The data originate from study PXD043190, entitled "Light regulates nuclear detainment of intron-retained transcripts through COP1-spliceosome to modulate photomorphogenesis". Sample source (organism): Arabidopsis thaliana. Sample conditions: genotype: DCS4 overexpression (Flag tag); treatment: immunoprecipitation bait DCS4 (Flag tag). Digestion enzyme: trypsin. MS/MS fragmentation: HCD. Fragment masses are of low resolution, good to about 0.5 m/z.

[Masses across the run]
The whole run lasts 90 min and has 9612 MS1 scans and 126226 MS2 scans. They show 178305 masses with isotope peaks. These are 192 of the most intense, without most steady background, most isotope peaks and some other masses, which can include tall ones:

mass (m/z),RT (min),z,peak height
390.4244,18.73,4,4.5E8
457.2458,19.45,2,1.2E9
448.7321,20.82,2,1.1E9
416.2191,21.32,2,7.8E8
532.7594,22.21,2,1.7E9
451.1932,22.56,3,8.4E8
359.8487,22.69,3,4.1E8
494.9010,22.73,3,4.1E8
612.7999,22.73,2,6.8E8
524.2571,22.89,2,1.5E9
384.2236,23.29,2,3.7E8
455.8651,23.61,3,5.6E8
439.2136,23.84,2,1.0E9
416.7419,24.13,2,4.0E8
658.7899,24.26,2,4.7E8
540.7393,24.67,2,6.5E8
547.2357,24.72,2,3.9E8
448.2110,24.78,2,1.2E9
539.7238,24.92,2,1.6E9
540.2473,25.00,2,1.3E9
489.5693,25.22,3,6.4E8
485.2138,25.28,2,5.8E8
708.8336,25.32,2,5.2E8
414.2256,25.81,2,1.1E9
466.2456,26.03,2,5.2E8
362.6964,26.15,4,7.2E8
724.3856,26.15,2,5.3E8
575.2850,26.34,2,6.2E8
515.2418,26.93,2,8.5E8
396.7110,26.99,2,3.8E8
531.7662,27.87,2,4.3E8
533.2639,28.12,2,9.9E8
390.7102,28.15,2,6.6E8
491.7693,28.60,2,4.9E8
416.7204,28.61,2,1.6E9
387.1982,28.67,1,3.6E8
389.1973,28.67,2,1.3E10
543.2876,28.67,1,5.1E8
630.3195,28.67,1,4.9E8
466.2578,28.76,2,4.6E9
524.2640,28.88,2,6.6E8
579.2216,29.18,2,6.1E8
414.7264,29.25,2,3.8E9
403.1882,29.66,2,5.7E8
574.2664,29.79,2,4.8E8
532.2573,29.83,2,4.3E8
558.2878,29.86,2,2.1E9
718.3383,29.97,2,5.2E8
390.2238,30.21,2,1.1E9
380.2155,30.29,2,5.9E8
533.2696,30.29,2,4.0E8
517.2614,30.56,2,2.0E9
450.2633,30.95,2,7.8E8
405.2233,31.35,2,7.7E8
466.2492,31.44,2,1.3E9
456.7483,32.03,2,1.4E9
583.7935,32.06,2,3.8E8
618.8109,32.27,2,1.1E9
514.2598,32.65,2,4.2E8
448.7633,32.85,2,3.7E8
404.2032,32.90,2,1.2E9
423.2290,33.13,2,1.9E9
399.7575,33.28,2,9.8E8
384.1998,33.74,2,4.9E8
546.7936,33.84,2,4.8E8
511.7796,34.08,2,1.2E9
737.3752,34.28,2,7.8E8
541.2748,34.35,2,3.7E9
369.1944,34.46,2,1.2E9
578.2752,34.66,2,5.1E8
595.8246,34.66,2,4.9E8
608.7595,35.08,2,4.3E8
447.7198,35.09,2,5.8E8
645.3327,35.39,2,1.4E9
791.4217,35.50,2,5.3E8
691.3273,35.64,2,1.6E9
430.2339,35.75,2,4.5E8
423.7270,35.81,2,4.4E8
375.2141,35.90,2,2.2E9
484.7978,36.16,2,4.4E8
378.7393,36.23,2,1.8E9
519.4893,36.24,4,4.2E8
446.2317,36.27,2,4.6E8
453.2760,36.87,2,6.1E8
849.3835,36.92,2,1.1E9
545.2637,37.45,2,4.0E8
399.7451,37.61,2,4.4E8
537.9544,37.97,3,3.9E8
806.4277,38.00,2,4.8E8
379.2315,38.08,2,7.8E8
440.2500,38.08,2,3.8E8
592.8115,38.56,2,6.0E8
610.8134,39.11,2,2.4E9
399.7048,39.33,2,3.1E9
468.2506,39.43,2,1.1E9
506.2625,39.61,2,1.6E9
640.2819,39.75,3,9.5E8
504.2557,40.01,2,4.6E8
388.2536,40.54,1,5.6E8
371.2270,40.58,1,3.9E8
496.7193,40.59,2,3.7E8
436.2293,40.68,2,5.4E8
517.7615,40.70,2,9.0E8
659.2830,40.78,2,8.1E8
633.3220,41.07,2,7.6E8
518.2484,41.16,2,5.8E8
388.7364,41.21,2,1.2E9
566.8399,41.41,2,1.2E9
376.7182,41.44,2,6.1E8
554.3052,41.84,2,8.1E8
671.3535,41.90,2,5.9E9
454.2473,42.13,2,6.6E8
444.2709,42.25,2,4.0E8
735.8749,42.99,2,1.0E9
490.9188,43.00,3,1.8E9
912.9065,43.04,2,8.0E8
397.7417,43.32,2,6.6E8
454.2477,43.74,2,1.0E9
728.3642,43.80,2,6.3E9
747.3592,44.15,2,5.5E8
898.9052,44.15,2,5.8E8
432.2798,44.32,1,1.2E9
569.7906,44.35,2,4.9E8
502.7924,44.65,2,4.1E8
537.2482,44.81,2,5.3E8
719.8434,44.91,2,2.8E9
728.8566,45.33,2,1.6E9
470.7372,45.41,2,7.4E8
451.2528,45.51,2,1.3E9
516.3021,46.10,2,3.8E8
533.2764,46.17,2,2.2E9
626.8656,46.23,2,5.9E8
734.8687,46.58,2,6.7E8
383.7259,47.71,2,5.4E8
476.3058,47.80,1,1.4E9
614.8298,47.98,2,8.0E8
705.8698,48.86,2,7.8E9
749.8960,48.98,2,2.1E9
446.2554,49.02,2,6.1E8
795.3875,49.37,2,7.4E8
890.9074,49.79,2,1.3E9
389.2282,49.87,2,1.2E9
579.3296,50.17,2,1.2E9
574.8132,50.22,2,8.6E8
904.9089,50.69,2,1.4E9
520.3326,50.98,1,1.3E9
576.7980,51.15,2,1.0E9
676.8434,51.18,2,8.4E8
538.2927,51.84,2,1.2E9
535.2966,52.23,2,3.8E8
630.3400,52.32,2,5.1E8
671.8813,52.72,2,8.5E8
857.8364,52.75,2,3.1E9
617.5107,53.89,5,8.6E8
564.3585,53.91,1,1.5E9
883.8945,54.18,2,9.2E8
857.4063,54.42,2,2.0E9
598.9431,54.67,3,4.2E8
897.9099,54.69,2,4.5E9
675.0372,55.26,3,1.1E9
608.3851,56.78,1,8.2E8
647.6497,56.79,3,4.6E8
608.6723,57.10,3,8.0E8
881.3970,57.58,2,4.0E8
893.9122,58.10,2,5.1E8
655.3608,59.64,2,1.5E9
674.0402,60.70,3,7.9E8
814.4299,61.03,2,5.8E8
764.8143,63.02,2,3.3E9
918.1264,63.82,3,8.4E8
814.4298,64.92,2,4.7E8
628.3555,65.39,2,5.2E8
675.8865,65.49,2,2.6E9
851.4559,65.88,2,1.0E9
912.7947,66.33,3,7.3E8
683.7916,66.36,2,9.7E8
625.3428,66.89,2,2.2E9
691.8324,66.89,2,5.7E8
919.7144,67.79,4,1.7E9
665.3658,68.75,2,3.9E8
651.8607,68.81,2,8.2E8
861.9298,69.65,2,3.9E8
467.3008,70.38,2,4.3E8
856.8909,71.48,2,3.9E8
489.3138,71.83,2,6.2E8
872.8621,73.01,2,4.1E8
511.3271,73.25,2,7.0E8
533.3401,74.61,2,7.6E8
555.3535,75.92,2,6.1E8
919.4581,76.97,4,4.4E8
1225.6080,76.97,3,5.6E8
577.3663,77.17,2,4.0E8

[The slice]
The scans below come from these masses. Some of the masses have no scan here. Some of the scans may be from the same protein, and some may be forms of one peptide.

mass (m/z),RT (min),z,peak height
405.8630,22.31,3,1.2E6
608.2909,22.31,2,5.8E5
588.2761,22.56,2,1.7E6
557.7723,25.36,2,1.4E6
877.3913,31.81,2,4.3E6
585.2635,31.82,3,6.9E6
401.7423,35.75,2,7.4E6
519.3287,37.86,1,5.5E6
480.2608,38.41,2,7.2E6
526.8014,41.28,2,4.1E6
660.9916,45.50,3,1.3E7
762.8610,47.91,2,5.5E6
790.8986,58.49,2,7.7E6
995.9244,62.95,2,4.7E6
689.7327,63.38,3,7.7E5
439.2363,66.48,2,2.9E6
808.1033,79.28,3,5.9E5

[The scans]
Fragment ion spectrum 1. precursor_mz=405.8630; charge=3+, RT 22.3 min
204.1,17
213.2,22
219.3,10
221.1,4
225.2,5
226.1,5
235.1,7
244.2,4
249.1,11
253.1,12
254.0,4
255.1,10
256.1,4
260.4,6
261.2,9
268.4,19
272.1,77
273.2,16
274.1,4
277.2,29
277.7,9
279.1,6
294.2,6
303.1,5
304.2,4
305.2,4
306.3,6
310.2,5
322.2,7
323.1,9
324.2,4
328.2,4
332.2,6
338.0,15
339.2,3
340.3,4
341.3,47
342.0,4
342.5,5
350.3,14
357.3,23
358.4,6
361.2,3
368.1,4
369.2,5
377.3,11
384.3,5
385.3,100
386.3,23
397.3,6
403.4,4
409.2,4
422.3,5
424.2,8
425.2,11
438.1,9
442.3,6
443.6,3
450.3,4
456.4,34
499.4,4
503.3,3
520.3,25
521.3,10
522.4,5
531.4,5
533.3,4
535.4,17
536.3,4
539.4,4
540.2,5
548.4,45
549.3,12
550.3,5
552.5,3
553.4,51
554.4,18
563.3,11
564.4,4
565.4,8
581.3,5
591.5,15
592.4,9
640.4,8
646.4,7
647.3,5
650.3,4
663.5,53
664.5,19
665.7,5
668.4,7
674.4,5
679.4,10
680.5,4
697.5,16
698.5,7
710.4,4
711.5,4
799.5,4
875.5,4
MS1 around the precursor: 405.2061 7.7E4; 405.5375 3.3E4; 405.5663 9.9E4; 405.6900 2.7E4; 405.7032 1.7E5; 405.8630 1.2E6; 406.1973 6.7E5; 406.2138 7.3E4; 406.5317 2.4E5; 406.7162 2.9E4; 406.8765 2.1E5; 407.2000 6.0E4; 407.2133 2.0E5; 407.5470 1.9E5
Best hit: RDLYDPDHGK
Confidence: near certain
Protein: ATP sulfurylase 2 (APS2, Q43870)
Identified fragments: 204.1 (y2), 255.1 (b2-17), 272.1 (b2), 277.2 (y5(2+)), 341.3 (y3), 357.3 (a3 or b9(3+)), 385.3 (b3), 386.3 (b3+i), 438.1 (b7(2+) or y4-18), 456.4 (y4), 535.4 (b9(2+) or y5-18), 548.4 (b4), 549.3 (b4+i), 553.4 (y5), 554.4 (y5+i), 663.5 (b5), 664.5 (b5+i), 668.4 (y6), 875.5 (b7)

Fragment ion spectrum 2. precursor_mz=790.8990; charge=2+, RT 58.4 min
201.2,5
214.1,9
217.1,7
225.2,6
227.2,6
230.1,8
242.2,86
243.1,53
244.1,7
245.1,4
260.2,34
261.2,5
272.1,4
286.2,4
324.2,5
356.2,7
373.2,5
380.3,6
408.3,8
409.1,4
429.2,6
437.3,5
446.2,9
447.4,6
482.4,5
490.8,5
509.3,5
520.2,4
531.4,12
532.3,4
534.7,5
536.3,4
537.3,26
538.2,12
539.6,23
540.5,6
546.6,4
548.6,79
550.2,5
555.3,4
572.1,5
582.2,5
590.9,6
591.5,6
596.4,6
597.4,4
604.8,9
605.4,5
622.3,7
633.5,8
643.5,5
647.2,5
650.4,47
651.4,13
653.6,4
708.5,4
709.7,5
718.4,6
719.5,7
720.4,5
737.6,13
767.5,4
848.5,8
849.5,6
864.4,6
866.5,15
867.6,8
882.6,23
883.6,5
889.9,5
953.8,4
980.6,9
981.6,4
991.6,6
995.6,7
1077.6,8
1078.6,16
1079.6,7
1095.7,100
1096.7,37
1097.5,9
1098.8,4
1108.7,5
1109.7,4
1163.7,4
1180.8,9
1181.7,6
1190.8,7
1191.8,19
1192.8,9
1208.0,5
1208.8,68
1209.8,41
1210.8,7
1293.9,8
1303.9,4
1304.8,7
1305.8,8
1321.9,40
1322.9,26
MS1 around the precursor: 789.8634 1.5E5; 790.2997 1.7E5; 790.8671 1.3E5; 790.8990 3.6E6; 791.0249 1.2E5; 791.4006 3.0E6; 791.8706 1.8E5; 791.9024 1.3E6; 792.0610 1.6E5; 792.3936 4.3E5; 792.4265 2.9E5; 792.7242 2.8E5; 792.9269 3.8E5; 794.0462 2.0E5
Best hit: NVGHEISENDLLQL
Confidence: near certain
Protein: Polypyrimidine tract-binding protein homolog 3 (At1g43190, Q6ICX4)
Identified fragments: 214.1 (b2), 242.2 (y2-18), 260.2 (y2), 380.3 (a4), 408.3 (b4), 509.3 (a5), 537.3 (b5), 538.2 (b5+i), 548.6 (b10(2+)), 633.5 (b6-17), 650.4 (b6), 651.4 (b6+i), 719.5 (b7-18), 737.6 (b7), 848.5 (b8-18), 866.5 (b8), 867.6 (b8+i), 980.6 (b9), 981.6 (b9+i), 1077.6 (b10-18), 1078.6 (b10-17), 1079.6 (b10-17+i), 1095.7 (b10), 1096.7 (b10+i), 1190.8 (b11-18), 1191.8 (b11-17), 1192.8 (b11-17+i), 1208.8 (b11), 1209.8 (b11+i), 1303.9 (b12-18), 1304.8 (b12-17), 1321.9 (b12), 1322.9 (b12+i)

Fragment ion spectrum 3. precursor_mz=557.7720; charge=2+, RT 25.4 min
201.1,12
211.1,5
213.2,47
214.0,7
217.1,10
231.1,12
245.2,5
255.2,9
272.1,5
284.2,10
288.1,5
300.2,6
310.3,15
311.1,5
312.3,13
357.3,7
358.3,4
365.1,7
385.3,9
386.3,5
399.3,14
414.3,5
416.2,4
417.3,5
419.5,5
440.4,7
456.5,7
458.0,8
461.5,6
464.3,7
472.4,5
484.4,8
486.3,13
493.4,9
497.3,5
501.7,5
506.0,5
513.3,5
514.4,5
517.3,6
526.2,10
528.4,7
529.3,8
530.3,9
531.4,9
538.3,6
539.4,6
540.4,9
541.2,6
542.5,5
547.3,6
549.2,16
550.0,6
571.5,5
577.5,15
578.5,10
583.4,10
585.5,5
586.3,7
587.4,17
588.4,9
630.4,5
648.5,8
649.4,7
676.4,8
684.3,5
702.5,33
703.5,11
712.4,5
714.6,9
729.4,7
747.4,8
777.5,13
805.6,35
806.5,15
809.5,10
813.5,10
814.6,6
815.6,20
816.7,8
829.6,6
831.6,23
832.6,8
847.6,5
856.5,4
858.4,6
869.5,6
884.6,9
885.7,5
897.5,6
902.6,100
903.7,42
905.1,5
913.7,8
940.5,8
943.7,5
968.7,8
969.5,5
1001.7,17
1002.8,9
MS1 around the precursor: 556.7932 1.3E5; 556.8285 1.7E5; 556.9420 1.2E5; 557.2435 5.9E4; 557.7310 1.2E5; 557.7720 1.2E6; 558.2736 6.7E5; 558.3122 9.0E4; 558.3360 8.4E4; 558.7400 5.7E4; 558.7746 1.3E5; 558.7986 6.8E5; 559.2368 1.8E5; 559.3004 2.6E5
Best hit: IVAEDTSSGVH
Confidence: near certain
Protein: Calmodulin-binding transcription activator 5 (CAMTA5, O23463)
Identified fragments: 213.2 (b2), 255.2 (y2), 284.2 (b3), 312.3 (y3), 385.3 (a4), 399.3 (y4), 486.3 (y5), 528.4 (b5), 587.4 (y6), 702.5 (y7), 703.5 (y7+i), 831.6 (y8), 832.6 (y8+i), 902.6 (y9), 903.7 (y9+i), 1001.7 (y10), 1002.8 (y10+i)

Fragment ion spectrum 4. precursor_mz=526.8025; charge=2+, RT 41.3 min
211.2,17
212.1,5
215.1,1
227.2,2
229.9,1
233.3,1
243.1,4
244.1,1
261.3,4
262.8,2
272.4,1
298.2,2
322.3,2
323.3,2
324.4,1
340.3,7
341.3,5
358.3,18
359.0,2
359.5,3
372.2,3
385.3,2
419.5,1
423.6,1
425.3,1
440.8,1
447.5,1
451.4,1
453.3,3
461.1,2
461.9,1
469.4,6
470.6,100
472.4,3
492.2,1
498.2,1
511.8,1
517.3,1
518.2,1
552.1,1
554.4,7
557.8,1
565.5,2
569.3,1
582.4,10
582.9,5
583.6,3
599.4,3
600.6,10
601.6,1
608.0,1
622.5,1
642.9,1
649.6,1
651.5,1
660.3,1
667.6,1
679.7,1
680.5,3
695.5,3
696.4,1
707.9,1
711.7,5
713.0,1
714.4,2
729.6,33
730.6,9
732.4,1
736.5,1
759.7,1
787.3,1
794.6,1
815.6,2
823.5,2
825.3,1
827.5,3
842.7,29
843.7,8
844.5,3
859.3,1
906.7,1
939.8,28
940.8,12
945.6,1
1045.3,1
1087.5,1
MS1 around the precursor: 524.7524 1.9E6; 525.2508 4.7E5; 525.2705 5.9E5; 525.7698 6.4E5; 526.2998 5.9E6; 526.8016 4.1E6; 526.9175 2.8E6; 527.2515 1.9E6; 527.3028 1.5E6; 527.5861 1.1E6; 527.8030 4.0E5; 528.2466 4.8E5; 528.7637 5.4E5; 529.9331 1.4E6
Best hit: IPLEELPNK
Confidence: near certain
Protein: Calcium sensing receptor, chloroplastic (CAS, Q9FN48)
Identified fragments: 211.2 (b2), 243.1 (y2-18), 261.3 (y2), 340.3 (y3-18), 358.3 (y3), 453.3 (b4), 470.6 (y8(2+)), 554.4 (a5), 582.4 (b5), 600.6 (y5), 601.6 (y5+i), 695.5 (b6), 696.4 (b6+i), 729.6 (y6), 730.6 (y6+i), 842.7 (y7), 843.7 (y7+i), 939.8 (y8), 940.8 (y8+i)

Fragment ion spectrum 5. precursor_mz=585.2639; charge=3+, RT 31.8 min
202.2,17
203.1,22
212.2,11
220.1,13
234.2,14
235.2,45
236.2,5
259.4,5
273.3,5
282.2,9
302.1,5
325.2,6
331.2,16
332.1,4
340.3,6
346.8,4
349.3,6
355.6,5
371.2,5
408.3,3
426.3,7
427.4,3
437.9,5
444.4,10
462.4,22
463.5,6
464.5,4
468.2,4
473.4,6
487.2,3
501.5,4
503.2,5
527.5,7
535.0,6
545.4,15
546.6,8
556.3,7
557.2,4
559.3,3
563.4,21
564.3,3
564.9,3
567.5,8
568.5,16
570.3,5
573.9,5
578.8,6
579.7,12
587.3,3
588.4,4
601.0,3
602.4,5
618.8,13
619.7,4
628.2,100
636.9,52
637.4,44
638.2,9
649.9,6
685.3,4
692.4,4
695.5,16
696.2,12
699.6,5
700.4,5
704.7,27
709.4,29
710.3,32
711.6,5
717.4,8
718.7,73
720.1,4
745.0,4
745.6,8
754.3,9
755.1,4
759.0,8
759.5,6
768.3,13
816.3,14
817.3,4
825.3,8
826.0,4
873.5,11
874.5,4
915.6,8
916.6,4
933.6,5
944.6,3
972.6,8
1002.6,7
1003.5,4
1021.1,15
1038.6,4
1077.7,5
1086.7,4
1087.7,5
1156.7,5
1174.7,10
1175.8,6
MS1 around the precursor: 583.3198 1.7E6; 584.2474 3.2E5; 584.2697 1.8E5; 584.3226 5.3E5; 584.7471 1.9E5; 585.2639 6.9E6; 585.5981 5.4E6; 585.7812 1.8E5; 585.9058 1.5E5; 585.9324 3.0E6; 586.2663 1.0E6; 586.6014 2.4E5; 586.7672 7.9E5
Best hit: HPNITPGTDSHDYVNS
Confidence: near certain
Protein: Polypyrimidine tract-binding protein homolog 3 (At1g43190, Q6ICX4)
Identified fragments: 202.2 (y2-18), 203.1 (y2-17), 220.1 (y2), 235.2 (b2), 282.2 (b5(2+)), 349.3 (b3), 444.4 (b4-18), 462.4 (b4), 463.5 (b4+i), 545.4 (b5-18), 563.4 (b5), 564.3 (b5+i), 628.2 (b12-18(2+)), 636.9 (b12(2+)), 709.4 (b13-18(2+)), 718.7 (b13(2+)), 759.0 (b14-18(2+)), 768.3 (b14(2+)), 933.6 (b9)

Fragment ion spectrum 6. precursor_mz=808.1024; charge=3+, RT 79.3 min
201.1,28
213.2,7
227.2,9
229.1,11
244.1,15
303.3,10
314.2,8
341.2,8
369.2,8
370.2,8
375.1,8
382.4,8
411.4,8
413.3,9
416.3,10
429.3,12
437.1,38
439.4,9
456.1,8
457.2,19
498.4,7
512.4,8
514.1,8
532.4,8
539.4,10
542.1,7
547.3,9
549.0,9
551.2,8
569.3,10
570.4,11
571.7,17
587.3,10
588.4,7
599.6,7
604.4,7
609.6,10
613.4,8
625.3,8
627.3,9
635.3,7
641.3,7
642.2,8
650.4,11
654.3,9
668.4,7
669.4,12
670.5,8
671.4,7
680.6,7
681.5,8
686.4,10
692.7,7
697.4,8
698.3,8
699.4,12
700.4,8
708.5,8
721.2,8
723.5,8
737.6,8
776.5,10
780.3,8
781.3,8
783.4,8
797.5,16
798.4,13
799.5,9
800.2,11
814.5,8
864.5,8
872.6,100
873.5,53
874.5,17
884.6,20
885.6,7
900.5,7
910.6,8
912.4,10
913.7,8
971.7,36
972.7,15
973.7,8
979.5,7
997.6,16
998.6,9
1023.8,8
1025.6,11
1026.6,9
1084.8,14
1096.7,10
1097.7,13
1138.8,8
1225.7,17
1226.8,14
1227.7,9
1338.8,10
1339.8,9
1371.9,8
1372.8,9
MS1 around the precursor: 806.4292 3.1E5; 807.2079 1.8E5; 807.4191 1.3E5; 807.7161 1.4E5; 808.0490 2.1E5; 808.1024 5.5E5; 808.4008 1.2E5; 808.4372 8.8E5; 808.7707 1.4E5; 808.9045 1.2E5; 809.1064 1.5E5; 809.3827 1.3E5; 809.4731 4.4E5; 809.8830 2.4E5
Best hit: SLIDPDGGELVELIVPETEIGVK
Confidence: near certain
Protein: ATP sulfurylase 2 (APS2, Q43870)
Identified fragments: 201.1 (b2), 303.3 (y3), 314.2 (b3), 411.4 (b4-18), 416.3 (y4), 429.3 (b4), 437.1 (y8(2+)), 498.4 (a5), 549.0 (b11(2+)), 599.6 (y11(2+)), 604.4 (b12-18(2+)), 872.6 (y8), 873.5 (y8+i), 884.6 (b9), 885.6 (b9+i), 971.7 (y9), 972.7 (y9+i), 997.6 (b10), 998.6 (b10+i), 1084.8 (y10), 1096.7 (b11), 1138.8 (b22(2+)), 1225.7 (b12), 1226.8 (b12+i), 1338.8 (b13), 1339.8 (b13+i)

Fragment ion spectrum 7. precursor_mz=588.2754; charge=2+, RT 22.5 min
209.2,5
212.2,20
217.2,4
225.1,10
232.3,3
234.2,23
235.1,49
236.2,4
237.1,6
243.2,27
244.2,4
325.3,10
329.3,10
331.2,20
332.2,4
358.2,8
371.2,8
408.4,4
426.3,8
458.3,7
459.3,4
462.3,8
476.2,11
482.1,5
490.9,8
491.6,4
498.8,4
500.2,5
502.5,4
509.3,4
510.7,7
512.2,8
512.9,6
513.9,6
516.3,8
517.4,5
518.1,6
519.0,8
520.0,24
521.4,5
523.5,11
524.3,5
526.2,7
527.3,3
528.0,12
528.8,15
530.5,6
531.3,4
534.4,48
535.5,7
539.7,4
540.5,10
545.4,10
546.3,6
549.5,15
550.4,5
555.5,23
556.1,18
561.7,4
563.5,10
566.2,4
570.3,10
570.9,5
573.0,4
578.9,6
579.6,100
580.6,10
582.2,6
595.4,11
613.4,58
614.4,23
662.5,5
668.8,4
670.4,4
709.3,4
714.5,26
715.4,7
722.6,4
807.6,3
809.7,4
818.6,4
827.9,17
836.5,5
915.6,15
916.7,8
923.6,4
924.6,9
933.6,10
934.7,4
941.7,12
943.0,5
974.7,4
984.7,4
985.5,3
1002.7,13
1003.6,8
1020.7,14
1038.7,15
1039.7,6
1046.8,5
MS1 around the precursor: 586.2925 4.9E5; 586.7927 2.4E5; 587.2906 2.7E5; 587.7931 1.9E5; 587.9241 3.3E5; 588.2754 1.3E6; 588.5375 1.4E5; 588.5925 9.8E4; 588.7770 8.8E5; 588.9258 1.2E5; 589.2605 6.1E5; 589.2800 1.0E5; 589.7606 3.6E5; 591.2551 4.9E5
Against scan 5, the neutral mass is about 578.23 Da lighter. The peaks in common include scan 5's b2, b5 and b9.
Best hit: HPNITPGTDSH
Confidence: near certain
Protein: Polypyrimidine tract-binding protein homolog 3 (At1g43190, Q6ICX4)
Identified fragments: 217.2 (b2-18), 235.1 (b2), 243.2 (y2), 331.2 (b3-18), 358.2 (y3), 516.3 (y5), 520.0 (y10(2+)), 545.4 (b5-18), 563.5 (b5), 579.6 (precursor-18(2+)), 595.4 (y6-18), 613.4 (y6), 614.4 (y6+i), 714.5 (y7), 715.4 (y7+i), 818.6 (b8), 915.6 (b9-18), 916.7 (b9-18+i), 923.6 (y9-18), 924.6 (y9-17), 933.6 (b9), 934.7 (b9+i), 941.7 (y9), 1002.7 (b10-18), 1020.7 (b10), 1038.7 (y10), 1039.7 (y10+i)

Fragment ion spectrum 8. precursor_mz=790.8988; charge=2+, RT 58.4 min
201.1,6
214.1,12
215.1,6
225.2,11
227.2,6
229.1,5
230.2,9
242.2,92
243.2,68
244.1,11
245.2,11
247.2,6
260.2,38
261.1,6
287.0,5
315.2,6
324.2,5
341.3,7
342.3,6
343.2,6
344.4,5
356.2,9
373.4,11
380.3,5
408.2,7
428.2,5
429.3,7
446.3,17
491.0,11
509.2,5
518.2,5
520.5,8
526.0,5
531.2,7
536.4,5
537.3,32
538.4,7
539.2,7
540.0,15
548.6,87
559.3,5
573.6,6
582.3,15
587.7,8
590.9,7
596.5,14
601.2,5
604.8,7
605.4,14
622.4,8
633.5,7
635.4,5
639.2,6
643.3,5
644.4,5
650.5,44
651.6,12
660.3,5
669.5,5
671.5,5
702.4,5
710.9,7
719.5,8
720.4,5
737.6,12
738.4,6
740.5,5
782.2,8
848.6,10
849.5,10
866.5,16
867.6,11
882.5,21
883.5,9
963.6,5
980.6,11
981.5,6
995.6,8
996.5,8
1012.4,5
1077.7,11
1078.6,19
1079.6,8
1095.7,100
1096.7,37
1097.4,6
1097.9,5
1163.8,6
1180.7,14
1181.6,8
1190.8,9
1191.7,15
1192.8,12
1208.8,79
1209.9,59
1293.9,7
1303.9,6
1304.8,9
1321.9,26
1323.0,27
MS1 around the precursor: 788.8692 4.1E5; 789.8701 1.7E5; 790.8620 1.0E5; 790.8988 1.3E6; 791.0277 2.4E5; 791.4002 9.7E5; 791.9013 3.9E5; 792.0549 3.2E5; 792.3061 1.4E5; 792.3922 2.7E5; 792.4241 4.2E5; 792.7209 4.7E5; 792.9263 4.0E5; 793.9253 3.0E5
The same precursor as scan 2 and at about the same time. Shared peaks include scan 2's b7, b8, b9, b10, b10(2+), b11, b12 and y2.
Best hit: NVGHEISENDLLQL
Confidence: near certain
Protein: Polypyrimidine tract-binding protein homolog 3 (At1g43190, Q6ICX4)
Identified fragments: 214.1 (b2), 242.2 (y2-18), 260.2 (y2), 356.2 (y3-17), 373.4 (y3), 380.3 (a4), 408.2 (b4), 491.0 (b9(2+)), 520.5 (b5-17), 537.3 (b5), 538.4 (b5+i), 548.6 (b10(2+)), 622.4 (a6), 633.5 (b6-17), 650.5 (b6), 651.6 (b6+i), 719.5 (b7-18), 737.6 (b7), 738.4 (b7+i), 848.6 (b8-18), 849.5 (b8-17), 866.5 (b8), 867.6 (b8+i), 963.6 (b9-17), 980.6 (b9), 981.5 (b9+i), 1077.7 (b10-18), 1078.6 (b10-17), 1079.6 (b10-17+i), 1095.7 (b10), 1096.7 (b10+i), 1190.8 (b11-18), 1191.7 (b11-17), 1192.8 (b11-17+i), 1208.8 (b11), 1209.9 (b11+i), 1303.9 (b12-18), 1304.8 (b12-17), 1321.9 (b12), 1323.0 (b12+i)

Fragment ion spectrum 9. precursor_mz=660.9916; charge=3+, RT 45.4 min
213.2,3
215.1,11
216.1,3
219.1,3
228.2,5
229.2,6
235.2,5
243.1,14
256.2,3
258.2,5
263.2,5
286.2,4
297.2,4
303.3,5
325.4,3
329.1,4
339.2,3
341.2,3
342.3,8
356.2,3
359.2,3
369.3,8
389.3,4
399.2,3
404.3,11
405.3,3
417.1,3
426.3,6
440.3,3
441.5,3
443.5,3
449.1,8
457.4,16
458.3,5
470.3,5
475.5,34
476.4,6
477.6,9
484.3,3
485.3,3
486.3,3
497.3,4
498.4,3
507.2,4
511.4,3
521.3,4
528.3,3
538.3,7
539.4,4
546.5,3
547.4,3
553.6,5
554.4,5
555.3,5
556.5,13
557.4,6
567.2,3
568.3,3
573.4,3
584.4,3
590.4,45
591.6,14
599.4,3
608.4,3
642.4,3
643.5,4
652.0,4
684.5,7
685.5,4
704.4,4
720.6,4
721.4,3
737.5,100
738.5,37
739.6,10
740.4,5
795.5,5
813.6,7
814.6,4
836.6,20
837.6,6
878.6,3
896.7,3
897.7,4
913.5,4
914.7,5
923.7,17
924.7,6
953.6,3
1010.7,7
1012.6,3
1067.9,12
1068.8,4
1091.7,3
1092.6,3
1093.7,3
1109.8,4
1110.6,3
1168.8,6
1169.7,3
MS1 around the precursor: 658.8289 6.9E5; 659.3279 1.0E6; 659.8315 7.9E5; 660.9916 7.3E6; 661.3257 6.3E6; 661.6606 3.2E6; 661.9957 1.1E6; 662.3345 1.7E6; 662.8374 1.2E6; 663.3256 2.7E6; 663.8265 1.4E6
Best hit: TINQVQETGSSVFDATQR
Confidence: near certain
Protein: Calcium sensing receptor, chloroplastic (CAS, Q9FN48)
Identified fragments: 303.3 (y2), 404.3 (y3), 405.3 (y3+i), 457.4 (b4), 458.3 (b4+i), 475.5 (y4), 476.4 (y4+i), 477.6 (b9-18(2+)), 556.5 (b5), 557.4 (b5+i), 590.4 (y5), 684.5 (b6), 685.5 (b6+i), 737.5 (y6), 738.5 (y6+i), 813.6 (b7), 814.6 (b7+i), 836.6 (y7), 837.6 (y7+i), 896.7 (b8-18), 914.7 (b8), 923.7 (y8), 924.7 (y8+i), 1010.7 (y9), 1168.8 (y11), 1169.7 (y11+i)

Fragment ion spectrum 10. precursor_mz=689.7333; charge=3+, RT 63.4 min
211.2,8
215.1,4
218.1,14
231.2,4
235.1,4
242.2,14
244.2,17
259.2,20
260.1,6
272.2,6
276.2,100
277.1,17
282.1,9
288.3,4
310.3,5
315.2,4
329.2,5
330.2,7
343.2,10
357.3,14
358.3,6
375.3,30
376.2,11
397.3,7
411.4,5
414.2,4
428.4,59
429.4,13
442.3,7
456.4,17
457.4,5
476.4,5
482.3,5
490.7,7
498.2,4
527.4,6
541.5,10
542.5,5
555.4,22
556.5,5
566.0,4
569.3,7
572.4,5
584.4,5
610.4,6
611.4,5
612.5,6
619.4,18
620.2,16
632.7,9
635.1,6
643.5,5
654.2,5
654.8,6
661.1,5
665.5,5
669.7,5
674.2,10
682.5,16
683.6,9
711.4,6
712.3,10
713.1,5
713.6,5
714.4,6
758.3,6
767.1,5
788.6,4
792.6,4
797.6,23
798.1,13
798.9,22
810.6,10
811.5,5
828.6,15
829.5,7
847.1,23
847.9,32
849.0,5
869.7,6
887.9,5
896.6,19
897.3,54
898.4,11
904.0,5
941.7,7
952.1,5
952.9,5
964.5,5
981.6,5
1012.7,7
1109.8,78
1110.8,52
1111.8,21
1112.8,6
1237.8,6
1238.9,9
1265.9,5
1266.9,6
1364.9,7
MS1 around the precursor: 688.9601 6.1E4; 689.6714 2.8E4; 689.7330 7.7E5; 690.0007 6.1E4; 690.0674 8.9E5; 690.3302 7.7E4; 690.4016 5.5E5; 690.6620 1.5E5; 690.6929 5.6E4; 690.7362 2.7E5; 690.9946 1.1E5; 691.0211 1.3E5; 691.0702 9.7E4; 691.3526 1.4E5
Best hit: FQVVGDALKPALDTALPIAK
Confidence: near certain
Protein: Calcium sensing receptor, chloroplastic (CAS, Q9FN48)
Identified fragments: 218.1 (y2), 259.2 (b2-17), 276.2 (b2), 357.3 (b3-18 or y7(2+)), 375.3 (b3), 376.2 (b3+i), 428.4 (y4), 429.4 (y4+i), 456.4 (b4-18), 541.5 (y5), 542.5 (y5+i), 612.5 (y6), 619.4 (y12(2+)), 713.6 (y7), 797.6 (y16(2+)), 810.6 (y8-18), 828.6 (y8), 829.5 (y8+i), 847.1 (y17(2+)), 896.6 (y18(2+)), 1012.7 (y10), 1109.8 (y11), 1110.8 (y11+i), 1237.8 (y12)

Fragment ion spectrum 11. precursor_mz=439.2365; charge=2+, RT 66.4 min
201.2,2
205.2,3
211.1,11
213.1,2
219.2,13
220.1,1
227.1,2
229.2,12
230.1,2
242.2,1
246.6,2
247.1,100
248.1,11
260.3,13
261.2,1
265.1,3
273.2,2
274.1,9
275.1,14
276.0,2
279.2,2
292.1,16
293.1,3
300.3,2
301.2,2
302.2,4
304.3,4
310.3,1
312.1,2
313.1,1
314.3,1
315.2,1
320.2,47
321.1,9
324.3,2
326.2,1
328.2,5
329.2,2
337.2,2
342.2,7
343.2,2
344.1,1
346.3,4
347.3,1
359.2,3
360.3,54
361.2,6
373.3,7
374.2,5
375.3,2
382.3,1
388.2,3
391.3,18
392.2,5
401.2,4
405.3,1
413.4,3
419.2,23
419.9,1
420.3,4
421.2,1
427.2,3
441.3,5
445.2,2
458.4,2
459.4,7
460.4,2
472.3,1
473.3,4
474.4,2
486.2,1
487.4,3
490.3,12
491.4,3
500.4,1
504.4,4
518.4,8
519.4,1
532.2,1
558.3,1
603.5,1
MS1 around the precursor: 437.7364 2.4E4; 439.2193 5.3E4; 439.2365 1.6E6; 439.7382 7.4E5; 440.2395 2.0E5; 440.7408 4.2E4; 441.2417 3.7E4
Best hit: GFDVVIID
Confidence: very likely
Protein: Probable helicase MAGATAMA 3 (MAA3, B6SFA4)
Identified fragments: 205.2 (b2), 229.2 (y2-18), 247.1 (y2), 292.1 (a3), 302.2 (b3-18), 320.2 (b3), 342.2 (y3-18), 360.3 (y3), 361.2 (y3+i), 391.3 (a4), 401.2 (b4-18), 419.2 (b4), 441.3 (y4-18), 459.4 (y4), 460.4 (y4+i), 490.3 (a5), 518.4 (b5), 519.4 (b5+i)

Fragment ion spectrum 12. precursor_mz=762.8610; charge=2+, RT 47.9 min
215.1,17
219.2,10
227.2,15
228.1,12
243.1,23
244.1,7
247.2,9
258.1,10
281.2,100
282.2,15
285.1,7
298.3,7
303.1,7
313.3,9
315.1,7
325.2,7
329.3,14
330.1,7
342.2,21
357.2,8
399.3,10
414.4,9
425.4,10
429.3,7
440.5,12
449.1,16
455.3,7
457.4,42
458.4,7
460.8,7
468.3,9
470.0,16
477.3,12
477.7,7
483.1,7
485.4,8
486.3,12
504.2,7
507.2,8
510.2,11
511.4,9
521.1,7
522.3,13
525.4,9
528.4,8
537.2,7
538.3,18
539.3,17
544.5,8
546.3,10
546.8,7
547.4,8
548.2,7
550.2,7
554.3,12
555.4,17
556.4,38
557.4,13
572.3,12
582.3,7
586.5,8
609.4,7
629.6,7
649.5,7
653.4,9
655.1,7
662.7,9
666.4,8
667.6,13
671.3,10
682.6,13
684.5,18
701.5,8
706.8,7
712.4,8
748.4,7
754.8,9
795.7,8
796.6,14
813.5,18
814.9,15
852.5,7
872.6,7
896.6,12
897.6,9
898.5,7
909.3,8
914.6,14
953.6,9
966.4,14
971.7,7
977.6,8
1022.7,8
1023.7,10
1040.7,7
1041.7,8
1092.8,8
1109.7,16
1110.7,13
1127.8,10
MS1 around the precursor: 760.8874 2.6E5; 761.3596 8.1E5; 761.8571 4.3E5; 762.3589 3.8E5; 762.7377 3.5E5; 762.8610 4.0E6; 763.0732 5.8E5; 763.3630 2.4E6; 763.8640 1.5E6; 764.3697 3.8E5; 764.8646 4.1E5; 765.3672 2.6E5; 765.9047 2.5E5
Relative to scan 9, the neutral mass is about 456.25 Da lighter. The peaks in common include that scan's b4, b5, b6, b7 and b8. Shifted by that mass: that scan's y6 to 281.2 (y2 here), y9 to 554.3 (y5 here), y11 to 712.4 (y7 here).
Best hit: TINQVQETGSSVFD
Confidence: near certain
Protein: Calcium sensing receptor, chloroplastic (CAS, Q9FN48)
Identified fragments: 215.1 (b2), 281.2 (y2), 329.3 (b3), 457.4 (b4), 458.4 (b4+i), 528.4 (a5), 538.3 (b5-18), 554.3 (y5), 556.4 (b5), 557.4 (b5+i), 666.4 (b6-18), 684.5 (b6), 712.4 (y7), 813.5 (b7), 896.6 (b8-18), 897.6 (b8-18+i), 914.6 (b8), 953.6 (b9-18), 971.7 (b9), 1040.7 (b10-18), 1041.7 (b10-17)

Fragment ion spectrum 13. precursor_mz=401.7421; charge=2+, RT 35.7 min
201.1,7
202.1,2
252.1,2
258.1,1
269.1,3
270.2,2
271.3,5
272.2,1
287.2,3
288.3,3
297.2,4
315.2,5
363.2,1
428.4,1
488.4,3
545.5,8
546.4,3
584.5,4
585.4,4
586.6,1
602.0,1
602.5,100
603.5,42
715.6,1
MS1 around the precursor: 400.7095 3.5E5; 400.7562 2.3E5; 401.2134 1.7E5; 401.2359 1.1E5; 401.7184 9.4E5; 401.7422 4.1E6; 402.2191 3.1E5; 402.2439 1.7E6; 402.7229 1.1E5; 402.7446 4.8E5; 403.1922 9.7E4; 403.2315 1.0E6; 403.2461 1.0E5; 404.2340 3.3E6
Best hit: SLGGSIIR
Confidence: near certain
Protein: Polypyrimidine tract-binding protein homolog 3 (At1g43190, Q6ICX4)
Identified fragments: 201.1 (b2), 271.3 (y2-17), 287.2 (a4), 288.3 (y2), 297.2 (b4-18), 315.2 (b4), 488.4 (y4), 545.5 (y5), 546.4 (y5+i), 584.5 (y6-18), 602.5 (y6), 603.5 (y6+i)

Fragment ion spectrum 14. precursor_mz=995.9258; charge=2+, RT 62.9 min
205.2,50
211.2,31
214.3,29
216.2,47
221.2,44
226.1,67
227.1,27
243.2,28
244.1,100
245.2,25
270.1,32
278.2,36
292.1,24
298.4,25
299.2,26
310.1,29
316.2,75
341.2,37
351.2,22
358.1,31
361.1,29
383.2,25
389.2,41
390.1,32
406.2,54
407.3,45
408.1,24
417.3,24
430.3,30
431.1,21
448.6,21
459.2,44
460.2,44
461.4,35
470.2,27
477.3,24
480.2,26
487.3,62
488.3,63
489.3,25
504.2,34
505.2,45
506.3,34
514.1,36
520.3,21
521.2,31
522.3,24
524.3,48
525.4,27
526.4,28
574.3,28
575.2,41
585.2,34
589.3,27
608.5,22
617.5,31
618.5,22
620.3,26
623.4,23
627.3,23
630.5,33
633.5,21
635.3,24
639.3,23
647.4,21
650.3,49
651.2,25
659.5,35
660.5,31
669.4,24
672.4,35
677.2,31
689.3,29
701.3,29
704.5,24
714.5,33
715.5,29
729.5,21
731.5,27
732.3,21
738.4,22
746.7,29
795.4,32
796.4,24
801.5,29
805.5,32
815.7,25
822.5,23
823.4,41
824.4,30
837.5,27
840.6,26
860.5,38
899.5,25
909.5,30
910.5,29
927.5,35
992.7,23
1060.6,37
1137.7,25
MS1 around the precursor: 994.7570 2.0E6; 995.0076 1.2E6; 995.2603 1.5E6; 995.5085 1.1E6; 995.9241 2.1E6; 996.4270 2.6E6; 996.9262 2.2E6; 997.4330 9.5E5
Best hit: YGANVDGYSPIYNENEW
Confidence: near certain
Protein: Photosystem II 10 kDa polypeptide, chloroplastic (PSBR, P27202)
Identified fragments: 205.2 (y1), 221.2 (b2), 292.1 (b3), 389.2 (b4-17), 406.2 (b4), 430.3 (y3-18), 477.3 (a5), 487.3 (b5-18), 488.3 (b5-17), 489.3 (b5-17+i), 505.2 (b5), 620.3 (b6), 677.2 (b7), 822.5 (b8-18), 840.6 (b8), 927.5 (b9), 1137.7 (b11)

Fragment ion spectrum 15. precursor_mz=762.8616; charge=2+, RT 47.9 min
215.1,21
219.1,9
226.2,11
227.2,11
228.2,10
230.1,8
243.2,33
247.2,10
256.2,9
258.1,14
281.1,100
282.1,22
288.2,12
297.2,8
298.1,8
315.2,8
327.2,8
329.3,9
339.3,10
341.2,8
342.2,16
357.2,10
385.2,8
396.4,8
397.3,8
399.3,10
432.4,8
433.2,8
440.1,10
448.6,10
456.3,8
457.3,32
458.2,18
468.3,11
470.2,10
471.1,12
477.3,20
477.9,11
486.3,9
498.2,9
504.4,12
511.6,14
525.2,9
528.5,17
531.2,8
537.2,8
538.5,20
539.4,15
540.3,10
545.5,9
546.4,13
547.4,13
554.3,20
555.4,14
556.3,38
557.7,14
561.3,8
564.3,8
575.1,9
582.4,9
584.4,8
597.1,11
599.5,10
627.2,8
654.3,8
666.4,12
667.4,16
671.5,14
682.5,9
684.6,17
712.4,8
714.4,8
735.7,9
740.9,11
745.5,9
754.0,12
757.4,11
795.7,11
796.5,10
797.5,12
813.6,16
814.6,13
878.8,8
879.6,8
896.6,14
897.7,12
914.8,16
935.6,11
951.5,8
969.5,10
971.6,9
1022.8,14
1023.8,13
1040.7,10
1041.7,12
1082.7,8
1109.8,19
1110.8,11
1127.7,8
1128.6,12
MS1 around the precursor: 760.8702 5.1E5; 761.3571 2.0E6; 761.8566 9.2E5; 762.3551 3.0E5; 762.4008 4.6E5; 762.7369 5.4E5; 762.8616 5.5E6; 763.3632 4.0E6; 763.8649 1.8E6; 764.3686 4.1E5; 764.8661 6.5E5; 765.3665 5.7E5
The same precursor as scan 12 and at about the same time. Recurring here: that scan's b2, b3, b4, b5, b9, y2, y5 and y7.
Best hit: TINQVQETGSSVFD
Confidence: near certain
Protein: Calcium sensing receptor, chloroplastic (CAS, Q9FN48)
Identified fragments: 215.1 (b2), 281.1 (y2), 329.3 (b3), 457.3 (b4), 554.3 (y5), 556.3 (b5), 666.4 (b6-18), 667.4 (b6-17), 712.4 (y7), 754.0 (precursor-18(2+)), 951.5 (y9-18), 969.5 (y9), 971.6 (b9), 1128.6 (b11-17)

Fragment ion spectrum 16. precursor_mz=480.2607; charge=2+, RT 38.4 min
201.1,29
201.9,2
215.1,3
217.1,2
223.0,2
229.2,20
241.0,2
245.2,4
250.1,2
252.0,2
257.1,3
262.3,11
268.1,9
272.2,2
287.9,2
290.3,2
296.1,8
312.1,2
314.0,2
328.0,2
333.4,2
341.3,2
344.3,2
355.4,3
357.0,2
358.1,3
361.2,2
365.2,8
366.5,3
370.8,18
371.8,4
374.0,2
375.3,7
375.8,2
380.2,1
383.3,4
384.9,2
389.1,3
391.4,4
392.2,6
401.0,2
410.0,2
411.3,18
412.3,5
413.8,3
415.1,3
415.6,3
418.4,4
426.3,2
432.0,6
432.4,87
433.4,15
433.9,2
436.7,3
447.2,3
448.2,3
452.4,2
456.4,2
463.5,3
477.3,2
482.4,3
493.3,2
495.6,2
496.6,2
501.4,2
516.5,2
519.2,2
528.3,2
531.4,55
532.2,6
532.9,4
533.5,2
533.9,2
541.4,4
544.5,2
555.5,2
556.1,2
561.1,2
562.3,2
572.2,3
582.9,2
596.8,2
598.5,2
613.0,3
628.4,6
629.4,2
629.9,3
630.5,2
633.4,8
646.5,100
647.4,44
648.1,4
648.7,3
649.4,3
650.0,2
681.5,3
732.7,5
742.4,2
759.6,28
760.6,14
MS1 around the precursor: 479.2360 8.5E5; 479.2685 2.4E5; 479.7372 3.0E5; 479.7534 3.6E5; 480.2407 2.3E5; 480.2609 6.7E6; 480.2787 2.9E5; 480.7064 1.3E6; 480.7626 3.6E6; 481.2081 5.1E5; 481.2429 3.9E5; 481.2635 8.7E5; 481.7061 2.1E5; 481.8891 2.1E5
Best hit: EAIDVGLSR
Confidence: near certain
Protein: Probable helicase MAGATAMA 3 (MAA3, B6SFA4)
Identified fragments: 201.1 (b2), 262.3 (y2), 296.1 (b3-18), 375.3 (y3), 411.3 (b4-18), 412.3 (b4-18+i), 432.4 (y4), 433.4 (y4+i), 531.4 (y5), 532.2 (y5+i), 628.4 (y6-18), 646.5 (y6), 647.4 (y6+i), 759.6 (y7), 760.6 (y7+i)

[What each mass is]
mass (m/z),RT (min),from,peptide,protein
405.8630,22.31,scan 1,RDLYDPDHGK,APS2
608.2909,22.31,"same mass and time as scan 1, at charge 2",RDLYDPDHGK,APS2
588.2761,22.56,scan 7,HPNITPGTDSH,At1g43190
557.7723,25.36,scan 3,IVAEDTSSGVH,CAMTA5
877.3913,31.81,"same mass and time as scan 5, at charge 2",HPNITPGTDSHDYVNS,At1g43190
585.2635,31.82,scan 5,HPNITPGTDSHDYVNS,At1g43190
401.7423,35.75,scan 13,SLGGSIIR,At1g43190
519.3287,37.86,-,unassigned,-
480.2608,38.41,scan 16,EAIDVGLSR,MAA3
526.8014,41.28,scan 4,IPLEELPNK,CAS
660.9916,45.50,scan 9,TINQVQETGSSVFDATQR,CAS
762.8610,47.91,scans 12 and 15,TINQVQETGSSVFD,CAS
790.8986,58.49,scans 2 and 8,NVGHEISENDLLQL,At1g43190
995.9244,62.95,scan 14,YGANVDGYSPIYNENEW,PSBR
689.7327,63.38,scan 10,FQVVGDALKPALDTALPIAK,CAS
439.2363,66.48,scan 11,GFDVVIID,MAA3
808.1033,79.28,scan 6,SLIDPDGGELVELIVPETEIGVK,APS2

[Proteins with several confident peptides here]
- Scans 1 and 6: 2 peptides of ATP sulfurylase 2 (APS2, Q43870). These scans cover residues 63-85 and 376-385 of its 476 residues.
- Scans 2, 5, 7, 8 and 13: 4 peptides of Polypyrimidine tract-binding protein homolog 3 (At1g43190, Q6ICX4). These scans cover residues 12-25, 319-334 and 416-423 of its 432 residues.
- Scans 4, 9, 10, 12 and 15: 4 peptides of Calcium sensing receptor, chloroplastic (CAS, Q9FN48). These scans cover residues 76-93, 95-114 and 265-273 of its 387 residues.
- Scans 11 and 16: 2 peptides of Probable helicase MAGATAMA 3 (MAA3, B6SFA4). These scans cover residues 264-272 and 483-490 of its 818 residues.